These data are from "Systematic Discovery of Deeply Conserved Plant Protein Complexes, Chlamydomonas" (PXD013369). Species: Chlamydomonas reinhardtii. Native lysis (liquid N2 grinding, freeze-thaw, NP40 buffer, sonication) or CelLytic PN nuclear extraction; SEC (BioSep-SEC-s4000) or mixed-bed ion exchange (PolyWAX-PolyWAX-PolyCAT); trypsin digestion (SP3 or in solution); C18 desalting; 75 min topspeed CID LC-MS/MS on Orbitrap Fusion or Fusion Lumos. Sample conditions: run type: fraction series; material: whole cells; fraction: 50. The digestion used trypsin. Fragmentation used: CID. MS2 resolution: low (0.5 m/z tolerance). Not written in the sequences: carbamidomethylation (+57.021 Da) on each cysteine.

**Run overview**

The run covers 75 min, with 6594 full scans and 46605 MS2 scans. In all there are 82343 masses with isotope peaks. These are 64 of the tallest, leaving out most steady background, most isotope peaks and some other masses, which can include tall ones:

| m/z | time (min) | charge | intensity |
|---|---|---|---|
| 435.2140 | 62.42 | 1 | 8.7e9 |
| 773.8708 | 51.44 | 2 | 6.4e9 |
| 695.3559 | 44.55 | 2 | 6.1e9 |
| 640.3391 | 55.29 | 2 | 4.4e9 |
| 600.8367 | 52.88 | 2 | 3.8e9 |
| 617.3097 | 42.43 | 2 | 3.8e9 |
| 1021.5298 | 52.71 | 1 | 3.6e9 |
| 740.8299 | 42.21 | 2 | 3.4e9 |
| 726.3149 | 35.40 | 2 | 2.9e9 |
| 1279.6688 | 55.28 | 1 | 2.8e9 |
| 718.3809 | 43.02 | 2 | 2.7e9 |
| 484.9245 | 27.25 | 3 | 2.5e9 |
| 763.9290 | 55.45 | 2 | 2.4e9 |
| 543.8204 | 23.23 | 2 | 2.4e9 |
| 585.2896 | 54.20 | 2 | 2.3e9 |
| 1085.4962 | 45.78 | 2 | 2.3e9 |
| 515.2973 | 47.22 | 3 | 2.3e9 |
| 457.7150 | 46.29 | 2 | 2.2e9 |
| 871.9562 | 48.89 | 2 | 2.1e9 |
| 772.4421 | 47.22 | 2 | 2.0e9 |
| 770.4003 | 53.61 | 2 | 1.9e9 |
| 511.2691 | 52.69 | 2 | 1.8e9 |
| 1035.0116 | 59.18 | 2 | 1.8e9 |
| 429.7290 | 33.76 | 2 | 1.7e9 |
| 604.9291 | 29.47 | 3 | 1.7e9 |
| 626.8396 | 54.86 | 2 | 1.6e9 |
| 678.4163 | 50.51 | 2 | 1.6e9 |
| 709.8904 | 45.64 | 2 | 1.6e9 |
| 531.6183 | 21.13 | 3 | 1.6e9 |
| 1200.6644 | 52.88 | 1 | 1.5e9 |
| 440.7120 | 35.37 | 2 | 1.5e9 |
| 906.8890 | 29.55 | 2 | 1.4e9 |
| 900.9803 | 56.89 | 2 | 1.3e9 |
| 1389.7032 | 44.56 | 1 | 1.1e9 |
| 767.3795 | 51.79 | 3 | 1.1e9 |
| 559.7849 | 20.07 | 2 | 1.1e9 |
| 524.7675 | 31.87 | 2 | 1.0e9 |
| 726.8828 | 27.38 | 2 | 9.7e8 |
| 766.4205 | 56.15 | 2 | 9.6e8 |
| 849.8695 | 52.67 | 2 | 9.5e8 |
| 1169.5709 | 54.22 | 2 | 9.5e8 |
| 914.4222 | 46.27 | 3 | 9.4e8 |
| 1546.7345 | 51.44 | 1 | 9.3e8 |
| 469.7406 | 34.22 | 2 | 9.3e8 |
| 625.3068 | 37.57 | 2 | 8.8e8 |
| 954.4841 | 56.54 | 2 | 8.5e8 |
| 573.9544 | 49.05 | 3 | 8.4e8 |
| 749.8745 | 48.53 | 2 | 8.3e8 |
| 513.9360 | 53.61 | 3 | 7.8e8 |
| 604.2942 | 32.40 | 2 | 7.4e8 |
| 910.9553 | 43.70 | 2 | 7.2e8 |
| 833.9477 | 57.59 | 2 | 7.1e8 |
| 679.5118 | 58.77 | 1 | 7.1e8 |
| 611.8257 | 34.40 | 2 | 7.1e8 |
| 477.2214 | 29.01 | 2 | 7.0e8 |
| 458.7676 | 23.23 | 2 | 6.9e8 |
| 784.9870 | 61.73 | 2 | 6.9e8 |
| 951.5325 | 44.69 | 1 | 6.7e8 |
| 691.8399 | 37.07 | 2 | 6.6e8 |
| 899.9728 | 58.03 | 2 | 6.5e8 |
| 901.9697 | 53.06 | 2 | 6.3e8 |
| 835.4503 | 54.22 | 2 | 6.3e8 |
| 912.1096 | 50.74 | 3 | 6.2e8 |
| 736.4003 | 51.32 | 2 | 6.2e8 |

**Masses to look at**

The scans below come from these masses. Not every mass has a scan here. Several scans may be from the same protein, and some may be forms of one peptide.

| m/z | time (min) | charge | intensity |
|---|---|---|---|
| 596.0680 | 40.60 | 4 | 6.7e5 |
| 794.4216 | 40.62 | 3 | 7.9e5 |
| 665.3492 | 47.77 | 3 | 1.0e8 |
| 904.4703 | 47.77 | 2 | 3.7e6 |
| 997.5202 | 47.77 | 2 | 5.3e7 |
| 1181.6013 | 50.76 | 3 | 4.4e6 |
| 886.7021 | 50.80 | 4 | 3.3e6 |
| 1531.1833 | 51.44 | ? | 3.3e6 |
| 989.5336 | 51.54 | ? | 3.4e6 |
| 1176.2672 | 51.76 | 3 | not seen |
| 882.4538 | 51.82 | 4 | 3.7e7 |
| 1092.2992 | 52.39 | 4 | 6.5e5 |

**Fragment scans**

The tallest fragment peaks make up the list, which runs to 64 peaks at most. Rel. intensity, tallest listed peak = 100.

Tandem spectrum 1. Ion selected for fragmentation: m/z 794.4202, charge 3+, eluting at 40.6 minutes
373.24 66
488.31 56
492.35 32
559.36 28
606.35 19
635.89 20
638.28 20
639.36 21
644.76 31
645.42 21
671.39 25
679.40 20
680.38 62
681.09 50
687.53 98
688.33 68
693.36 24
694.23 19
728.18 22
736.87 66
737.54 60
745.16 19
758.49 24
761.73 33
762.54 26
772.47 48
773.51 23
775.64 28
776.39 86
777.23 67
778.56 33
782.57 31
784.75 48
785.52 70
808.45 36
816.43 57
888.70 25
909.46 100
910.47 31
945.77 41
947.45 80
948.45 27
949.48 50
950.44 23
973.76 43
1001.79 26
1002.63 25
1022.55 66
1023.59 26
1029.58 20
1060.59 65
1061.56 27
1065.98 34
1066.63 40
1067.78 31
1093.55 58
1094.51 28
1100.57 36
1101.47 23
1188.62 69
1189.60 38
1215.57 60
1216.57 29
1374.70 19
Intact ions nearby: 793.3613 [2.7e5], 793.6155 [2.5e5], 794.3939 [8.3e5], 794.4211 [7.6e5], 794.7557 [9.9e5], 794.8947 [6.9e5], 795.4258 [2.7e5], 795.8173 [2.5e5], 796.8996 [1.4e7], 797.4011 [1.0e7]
Rank 1: IHLQPNKADGTLAITDSGIGMTK (prob. 99%)
Protein: Histidine kinase/HSP90-like ATPase domain-containing protein (CHLRE_09g386750v5, A8J1U1)
Assignments: b4+ = 492.35, y6+ = 606.35, b12-H2O++ = 635.89, b12++ = 644.76, b13-H2O++ = 671.39, b13++ = 680.38, y7+ = 693.36, b14-H2O++ = 728.18, b14++ = 736.87, y8+ = 808.45, b17++ = 888.70, y9+ = 909.46, y9+ isotope = 910.47, y19++ = 945.77, b19++ = 973.76, y10+ = 1022.55, y10+ isotope = 1023.59, y21++ = 1065.98, y11+ = 1093.55, y11+ isotope = 1094.51

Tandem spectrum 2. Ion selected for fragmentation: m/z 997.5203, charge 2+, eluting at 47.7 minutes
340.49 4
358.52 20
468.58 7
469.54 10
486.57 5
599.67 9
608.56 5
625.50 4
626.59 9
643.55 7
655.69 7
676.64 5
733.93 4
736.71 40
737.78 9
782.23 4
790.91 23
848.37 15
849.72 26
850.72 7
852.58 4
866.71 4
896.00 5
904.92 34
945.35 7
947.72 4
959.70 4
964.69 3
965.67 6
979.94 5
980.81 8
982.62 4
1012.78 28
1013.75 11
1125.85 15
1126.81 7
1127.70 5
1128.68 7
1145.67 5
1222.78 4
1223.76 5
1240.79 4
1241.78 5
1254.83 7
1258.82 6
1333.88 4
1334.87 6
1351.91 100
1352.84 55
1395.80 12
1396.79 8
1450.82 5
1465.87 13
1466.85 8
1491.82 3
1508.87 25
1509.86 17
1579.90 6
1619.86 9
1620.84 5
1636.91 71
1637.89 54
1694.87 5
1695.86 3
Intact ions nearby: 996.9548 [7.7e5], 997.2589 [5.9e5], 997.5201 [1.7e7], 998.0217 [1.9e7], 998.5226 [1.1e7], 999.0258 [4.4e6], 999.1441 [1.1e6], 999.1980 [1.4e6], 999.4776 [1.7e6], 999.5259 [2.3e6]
Rank 1: SVLDNNPELYIHLQPNK (prob. 99%)
Protein: Histidine kinase/HSP90-like ATPase domain-containing protein (CHLRE_09g386750v5, A8J1U1)
Assignments: y3-H2O+ = 340.49, y3+ = 358.52, y4-H2O+ = 468.58, y4-NH3+ = 469.54, y4+ = 486.57, y5+ = 599.67, b6-H2O+ = 625.50, b6-NH3+ = 626.59, b6+ = 643.55, y11++ = 676.64, y6+ = 736.71, y6+ isotope = 737.78, y13++ = 790.91, y14++ = 848.37, y7+ = 849.72, y7+ isotope = 850.72, b8-NH3+ = 852.58, y15++ = 904.92, b9-H2O+ = 964.69, b9-NH3+ = 965.67, b9+ = 982.62, y8+ = 1012.78, y8+ isotope = 1013.75, y9+ = 1125.85, y9+ isotope = 1126.81, b10-NH3+ = 1128.68, b10+ = 1145.67, b11-H2O+ = 1240.79, b11-NH3+ = 1241.78, y10+ = 1254.83, b11+ = 1258.82, y11-H2O+ = 1333.88, y11-NH3+ = 1334.87, y11+ = 1351.91, y11+ isotope = 1352.84, b12+ = 1395.80, b12+ isotope = 1396.79, y12+ = 1465.87, y12+ isotope = 1466.85, b13-NH3+ = 1491.82, b13+ = 1508.87, b13+ isotope = 1509.86, y13+ = 1579.90, b14-NH3+ = 1619.86, b14-NH3+ isotope = 1620.84, b14+ = 1636.91, b14+ isotope = 1637.89

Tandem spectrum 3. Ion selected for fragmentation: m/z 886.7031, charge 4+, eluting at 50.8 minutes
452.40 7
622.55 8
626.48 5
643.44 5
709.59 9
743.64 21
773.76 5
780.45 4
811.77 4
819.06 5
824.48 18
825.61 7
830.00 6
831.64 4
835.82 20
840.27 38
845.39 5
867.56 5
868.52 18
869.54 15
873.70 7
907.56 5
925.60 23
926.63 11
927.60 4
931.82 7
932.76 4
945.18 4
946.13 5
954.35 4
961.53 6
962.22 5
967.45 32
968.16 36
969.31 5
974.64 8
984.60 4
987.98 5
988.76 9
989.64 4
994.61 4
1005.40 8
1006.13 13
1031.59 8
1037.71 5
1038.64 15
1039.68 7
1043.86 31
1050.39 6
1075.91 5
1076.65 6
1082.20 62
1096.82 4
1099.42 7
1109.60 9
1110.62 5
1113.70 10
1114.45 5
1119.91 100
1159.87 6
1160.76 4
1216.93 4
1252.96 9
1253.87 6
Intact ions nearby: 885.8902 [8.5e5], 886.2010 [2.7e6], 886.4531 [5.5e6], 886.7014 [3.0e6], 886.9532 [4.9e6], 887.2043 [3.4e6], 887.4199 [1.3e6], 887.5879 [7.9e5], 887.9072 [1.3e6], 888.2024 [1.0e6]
Rank 1: SVLDNNPELYIHLQPNKADGTLAITDSGIGM(+15.99)TK with an M+2 precursor (prob. 85%)
Protein: Histidine kinase/HSP90-like ATPase domain-containing protein (CHLRE_09g386750v5, A8J1U1)
Assignments: y4+ = 452.40, y6+ = 622.55, b6+ = 643.44, y7+ = 709.59, b14++ = 819.06, y8+ = 824.48, y8+ isotope = 825.61, b23+++ = 835.82, y9-H2O+ = 907.56, y9+ = 925.60, y9+ isotope = 926.63, y27+++ = 967.45, b17++ = 988.76, y28+++ = 1005.40, y10+ = 1038.64, y10+ isotope = 1039.68, y11+ = 1109.60, y11+ isotope = 1110.62, y31-H2O+++ or y31-NH3+++ = 1113.70, b23++ = 1252.96

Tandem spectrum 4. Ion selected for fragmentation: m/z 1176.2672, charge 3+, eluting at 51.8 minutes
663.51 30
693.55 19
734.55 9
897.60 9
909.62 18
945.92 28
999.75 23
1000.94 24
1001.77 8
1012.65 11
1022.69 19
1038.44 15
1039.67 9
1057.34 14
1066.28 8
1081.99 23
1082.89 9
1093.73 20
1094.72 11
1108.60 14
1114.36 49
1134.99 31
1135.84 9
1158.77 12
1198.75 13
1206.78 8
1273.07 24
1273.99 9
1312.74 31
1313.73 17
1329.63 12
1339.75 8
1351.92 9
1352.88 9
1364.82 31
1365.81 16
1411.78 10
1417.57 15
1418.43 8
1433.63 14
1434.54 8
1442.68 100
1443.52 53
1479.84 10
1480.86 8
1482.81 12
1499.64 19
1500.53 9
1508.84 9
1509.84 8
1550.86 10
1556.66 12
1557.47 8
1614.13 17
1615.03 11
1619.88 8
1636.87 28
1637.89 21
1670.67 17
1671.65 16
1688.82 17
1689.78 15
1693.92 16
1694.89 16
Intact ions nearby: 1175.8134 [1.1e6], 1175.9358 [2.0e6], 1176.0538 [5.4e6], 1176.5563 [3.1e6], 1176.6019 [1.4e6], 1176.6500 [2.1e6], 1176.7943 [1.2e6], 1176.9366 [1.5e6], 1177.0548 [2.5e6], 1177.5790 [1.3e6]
Relative to scan 1, this peptide measures about 1145.54 Da heavier. Recurring here: scan 1's y7+, y9+, y10+ and y11+.
Rank 1: SVLDNNPELYIHLQPN(+0.98)KADGTLAITDSGIGMTK (prob. 85%) / SVLDNNPELYIHLQ(+0.98)PNKADGTLAITDSGIGMTK (prob. 5%)
Protein: Histidine kinase/HSP90-like ATPase domain-containing protein (CHLRE_09g386750v5, A8J1U1)
Assignments under the best match: y7+ = 693.55, y18++ = 897.60, y9+ = 909.62, y10+ = 1022.69, y11+ = 1093.73, y11+ isotope = 1094.72, y31+++ = 1114.36, y22++ = 1134.99, y12+ = 1206.78, y14+ = 1364.82, y14+ isotope = 1365.81, y27++ = 1442.68, y15+ = 1479.84, y15+ isotope = 1480.86, b13+ = 1508.84, b13+ isotope = 1509.84, y16+ = 1550.86, b14-NH3+ = 1619.88

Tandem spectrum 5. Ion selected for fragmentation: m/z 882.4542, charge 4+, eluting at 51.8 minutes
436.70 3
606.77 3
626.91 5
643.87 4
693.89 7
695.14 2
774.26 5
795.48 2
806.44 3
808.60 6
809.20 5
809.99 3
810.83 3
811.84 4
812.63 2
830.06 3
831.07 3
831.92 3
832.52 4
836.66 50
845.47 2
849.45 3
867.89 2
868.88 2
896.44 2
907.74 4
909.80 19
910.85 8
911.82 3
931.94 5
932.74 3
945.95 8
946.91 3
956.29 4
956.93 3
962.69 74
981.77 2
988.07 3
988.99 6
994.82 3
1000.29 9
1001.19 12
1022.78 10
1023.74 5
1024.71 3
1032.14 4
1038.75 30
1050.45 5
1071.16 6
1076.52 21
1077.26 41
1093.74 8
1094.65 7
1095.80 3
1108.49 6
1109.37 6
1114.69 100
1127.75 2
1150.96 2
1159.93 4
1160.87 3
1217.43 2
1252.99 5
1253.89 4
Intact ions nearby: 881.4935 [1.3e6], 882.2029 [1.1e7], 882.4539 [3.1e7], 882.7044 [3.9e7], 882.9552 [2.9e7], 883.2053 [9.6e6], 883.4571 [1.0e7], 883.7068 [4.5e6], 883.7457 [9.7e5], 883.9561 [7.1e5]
Rank 1: SVLDNNPELYIHLQPNKADGTLAITDSGIGMTK with an M+1 precursor (prob. 50%) / SVLDNN(+0.98)PELYIHLQPNKADGTLAITDSGIGMTK (prob. 10%) / SVLDN(+0.98)NPELYIHLQPNKADGTLAITDSGIGMTK (prob. 5%) / SVLDNNPELYIHLQPN(+0.98)KADGTLAITDSGIGMTK (prob. 5%)
A deamidated peptide is hard to tell from a heavier isotope of the unmodified one.
Protein: Histidine kinase/HSP90-like ATPase domain-containing protein (CHLRE_09g386750v5, A8J1U1), if the peptide is right
Assignments under the best match: y8+ = 808.60, y9+ = 909.80, y9+ isotope = 910.85, y28+++ = 1000.29, y10+ = 1022.78, y10+ isotope = 1023.74, y30+++ or y11-NH3+ = 1076.52, y11+ = 1093.74, y11+ isotope = 1094.65, b22++ = 1217.43

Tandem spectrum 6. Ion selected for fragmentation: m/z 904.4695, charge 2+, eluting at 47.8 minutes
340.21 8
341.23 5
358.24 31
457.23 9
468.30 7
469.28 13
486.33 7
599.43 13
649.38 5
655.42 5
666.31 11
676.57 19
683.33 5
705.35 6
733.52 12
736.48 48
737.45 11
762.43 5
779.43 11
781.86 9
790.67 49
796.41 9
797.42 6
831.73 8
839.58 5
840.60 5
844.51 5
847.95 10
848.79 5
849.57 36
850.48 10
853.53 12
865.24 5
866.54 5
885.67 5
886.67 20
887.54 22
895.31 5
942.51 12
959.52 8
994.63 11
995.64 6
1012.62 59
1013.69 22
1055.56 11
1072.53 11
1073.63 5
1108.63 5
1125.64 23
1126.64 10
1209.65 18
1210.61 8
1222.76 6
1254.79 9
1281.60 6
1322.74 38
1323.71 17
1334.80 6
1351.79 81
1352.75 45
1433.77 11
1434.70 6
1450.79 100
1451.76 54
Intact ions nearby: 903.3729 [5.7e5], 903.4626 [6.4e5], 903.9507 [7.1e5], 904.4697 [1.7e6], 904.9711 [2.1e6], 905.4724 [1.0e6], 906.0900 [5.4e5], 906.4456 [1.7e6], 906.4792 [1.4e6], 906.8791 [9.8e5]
Against scan 2, the neutral mass is about 186.10 Da lighter. The two peak together, so the shorter may have broken off the longer in the ion source. The peaks in common include scan 2's y7+, y8+, y9+, y10+, y11+, y11++, y13++ and y14++. Shifted by that mass: scan 2's b6+ to 457.23 (b4+ here), b9+ to 796.41 (b7+ here), b10+ to 959.52 (b8+ here), b11+ to 1072.53 (b9+ here), b12+ to 1209.65 (b10+ here).
Rank 1: LDNNPELYIHLQPNK (prob. 99%)
Protein: Histidine kinase/HSP90-like ATPase domain-containing protein (CHLRE_09g386750v5, A8J1U1)
Assignments: y3-H2O+ = 340.21, y3+ = 358.24, b4+ = 457.23, y4-H2O+ = 468.30, y4-NH3+ = 469.28, y4+ = 486.33, y5+ = 599.43, a6+ = 655.42, b6-NH3+ = 666.31, y11++ = 676.57, b6+ = 683.33, y12++ = 733.52, y6+ = 736.48, y6+ isotope = 737.45, b7-NH3+ = 779.43, y13++ = 790.67, b7+ = 796.41, y14++ = 847.95, y7+ = 849.57, y7+ isotope = 850.48, b8-NH3+ = 942.51, b8+ = 959.52, y8-H2O+ = 994.63, y8+ = 1012.62, y8+ isotope = 1013.69, b9-NH3+ = 1055.56, b9+ = 1072.53, b9+ isotope = 1073.63, y9-NH3+ = 1108.63, y9+ = 1125.64, y9+ isotope = 1126.64, b10+ = 1209.65, b10+ isotope = 1210.61, y10+ = 1254.79, b11+ = 1322.74, b11+ isotope = 1323.71, y11-NH3+ = 1334.80, y11+ = 1351.79, y11+ isotope = 1352.75, b12-NH3+ = 1433.77, b12-NH3+ isotope = 1434.70, b12+ = 1450.79, b12+ isotope = 1451.76

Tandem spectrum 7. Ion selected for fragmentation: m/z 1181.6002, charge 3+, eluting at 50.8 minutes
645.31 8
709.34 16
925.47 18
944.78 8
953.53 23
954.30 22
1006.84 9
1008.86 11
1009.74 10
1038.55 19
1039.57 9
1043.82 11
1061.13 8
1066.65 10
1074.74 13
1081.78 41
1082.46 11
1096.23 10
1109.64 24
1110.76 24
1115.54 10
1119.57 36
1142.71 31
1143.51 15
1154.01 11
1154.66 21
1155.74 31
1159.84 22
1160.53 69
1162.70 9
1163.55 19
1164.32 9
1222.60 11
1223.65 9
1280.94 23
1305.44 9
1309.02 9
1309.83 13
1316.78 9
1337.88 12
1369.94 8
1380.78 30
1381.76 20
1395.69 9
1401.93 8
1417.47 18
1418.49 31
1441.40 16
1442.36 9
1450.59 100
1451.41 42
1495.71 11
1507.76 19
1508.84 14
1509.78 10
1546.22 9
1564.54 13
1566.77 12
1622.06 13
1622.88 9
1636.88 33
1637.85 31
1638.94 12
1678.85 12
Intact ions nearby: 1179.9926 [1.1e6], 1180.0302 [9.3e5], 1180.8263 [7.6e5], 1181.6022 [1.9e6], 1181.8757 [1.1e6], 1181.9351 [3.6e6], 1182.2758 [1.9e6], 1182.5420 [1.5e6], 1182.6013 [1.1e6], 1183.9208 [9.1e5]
Rank 1: SVLDNNPELYIHLQPNKADGTLAITDSGIGM(+15.99)TK with an M+1 precursor (prob. 35%) / SVLDNNPELYIHLQPN(+0.98)KADGTLAITDSGIGM(+15.99)TK (prob. 30%) / SVLDNNPELYIHLQ(+0.98)PNKADGTLAITDSGIGM(+15.99)TK (prob. 25%) / SVLDNN(+0.98)PELYIHLQPNKADGTLAITDSGIGM(+15.99)TK (prob. 5%)
A deamidated peptide is hard to tell from a heavier isotope of the unmodified one.
Protein: Histidine kinase/HSP90-like ATPase domain-containing protein (CHLRE_09g386750v5, A8J1U1)
Assignments under the best match: y7+ = 709.34, y9+ = 925.47, y19-H2O++ = 944.78, y19++ = 953.53, y10+ = 1038.55, y10+ isotope = 1039.57, b19++ = 1081.78, y11+ = 1109.64, y31+++ = 1119.57, y22++ = 1142.71, b21++ = 1160.53, y12+ = 1222.60, y12+ isotope = 1223.65, y24++ = 1280.94, y14+ = 1380.78, y14+ isotope = 1381.76, b12+ = 1395.69, y26++ = 1401.93, b26++ = 1417.47, y27-H2O++ = 1441.40, y27++ = 1450.59, y15+ = 1495.71, y28++ = 1507.76, y29++ = 1564.54, y16+ = 1566.77, y30++ = 1622.06, b14+ = 1636.88, b14+ isotope = 1637.85

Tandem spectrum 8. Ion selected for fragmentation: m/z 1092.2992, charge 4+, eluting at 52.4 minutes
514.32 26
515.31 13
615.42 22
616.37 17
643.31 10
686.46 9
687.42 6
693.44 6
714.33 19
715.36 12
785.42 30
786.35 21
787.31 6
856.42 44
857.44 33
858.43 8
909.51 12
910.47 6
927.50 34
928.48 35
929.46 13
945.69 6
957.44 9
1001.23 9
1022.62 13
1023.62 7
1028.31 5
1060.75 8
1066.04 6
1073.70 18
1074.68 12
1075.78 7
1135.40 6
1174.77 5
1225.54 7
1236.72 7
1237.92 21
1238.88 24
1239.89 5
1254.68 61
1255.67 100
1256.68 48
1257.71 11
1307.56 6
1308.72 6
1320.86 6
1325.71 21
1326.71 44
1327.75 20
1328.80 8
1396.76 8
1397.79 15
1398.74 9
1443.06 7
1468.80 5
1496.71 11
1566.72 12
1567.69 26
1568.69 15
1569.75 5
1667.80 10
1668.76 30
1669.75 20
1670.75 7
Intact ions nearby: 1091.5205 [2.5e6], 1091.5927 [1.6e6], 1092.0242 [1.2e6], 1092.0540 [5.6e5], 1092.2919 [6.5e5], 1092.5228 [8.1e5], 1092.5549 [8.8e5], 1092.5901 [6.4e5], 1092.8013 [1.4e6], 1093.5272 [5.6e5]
Rank 1: YMSLTDKSVLDN(+0.98)NPELYIHLQPNKADGTLAITDSGIGMTK with an M+1 precursor (prob. 25%) / YMSLTDKSVLDNN(+0.98)PELYIHLQPNKADGTLAITDSGIGMTK with an M+1 precursor (prob. 25%) / YMSLTDKSVLDNNPELYIHLQPNKADGTLAITDSGIGMTK with an M+2 precursor (prob. 25%) / YMSLTDKSVLDNNPELYIHLQPN(+0.98)KADGTLAITDSGIGMTK with an M+1 precursor (prob. 10%)
A deamidated peptide is hard to tell from a heavier isotope of the unmodified one.
Protein: Histidine kinase/HSP90-like ATPase domain-containing protein (CHLRE_09g386750v5, A8J1U1)
Assignments under the best match: y7+ = 693.44, y9+ = 909.51, y9+ isotope = 910.47, y19++ = 945.69, y10+ = 1022.62, y10+ isotope = 1023.62, y21++ = 1066.04, b20++ = 1174.77, b11-NH3+ = 1236.72, b21++ = 1238.88, y13+ = 1307.56

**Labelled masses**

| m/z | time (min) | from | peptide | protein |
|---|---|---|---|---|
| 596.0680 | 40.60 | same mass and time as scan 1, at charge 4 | IHLQPNKADGTLAITDSGIGMTK | Histidine kinase/HSP90-like ATPase domain-containing protein (A8J1U1) |
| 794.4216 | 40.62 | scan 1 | IHLQPNKADGTLAITDSGIGMTK | Histidine kinase/HSP90-like ATPase domain-containing protein (A8J1U1) |
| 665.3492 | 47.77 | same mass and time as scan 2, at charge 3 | SVLDNNPELYIHLQPNK | Histidine kinase/HSP90-like ATPase domain-containing protein (A8J1U1) |
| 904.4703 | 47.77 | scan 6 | LDNNPELYIHLQPNK | Histidine kinase/HSP90-like ATPase domain-containing protein (A8J1U1) |
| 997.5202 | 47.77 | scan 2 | SVLDNNPELYIHLQPNK | Histidine kinase/HSP90-like ATPase domain-containing protein (A8J1U1) |
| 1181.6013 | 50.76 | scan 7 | SVLDNNPELYIHLQPNKADGTLAITDSGIGM(+15.99)TK with an M+1 precursor (uncertain) | Histidine kinase/HSP90-like ATPase domain-containing protein (A8J1U1) |
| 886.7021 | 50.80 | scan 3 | SVLDNNPELYIHLQPNKADGTLAITDSGIGM(+15.99)TK with an M+2 precursor | Histidine kinase/HSP90-like ATPase domain-containing protein (A8J1U1) |
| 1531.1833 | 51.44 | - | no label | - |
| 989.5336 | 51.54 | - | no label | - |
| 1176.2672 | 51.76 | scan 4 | SVLDNNPELYIHLQPN(+0.98)KADGTLAITDSGIGMTK | Histidine kinase/HSP90-like ATPase domain-containing protein (A8J1U1) |
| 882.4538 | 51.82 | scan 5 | SVLDNNPELYIHLQPNKADGTLAITDSGIGMTK with an M+1 precursor (only a guess) | Histidine kinase/HSP90-like ATPase domain-containing protein (A8J1U1), if the peptide is right |
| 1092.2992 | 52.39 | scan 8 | YMSLTDKSVLDN(+0.98)NPELYIHLQPNKADGTLAITDSGIGMTK with an M+1 precursor (uncertain) | Histidine kinase/HSP90-like ATPase domain-containing protein (A8J1U1) |

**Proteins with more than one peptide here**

- Scans 1, 2, 3, 4, 6, 7 and 8: 5 peptides of Histidine kinase/HSP90-like ATPase domain-containing protein (CHLRE_09g386750v5, A8J1U1). These scans cover residues 51-90 of its 705 residues. Scan 5 may belong here too.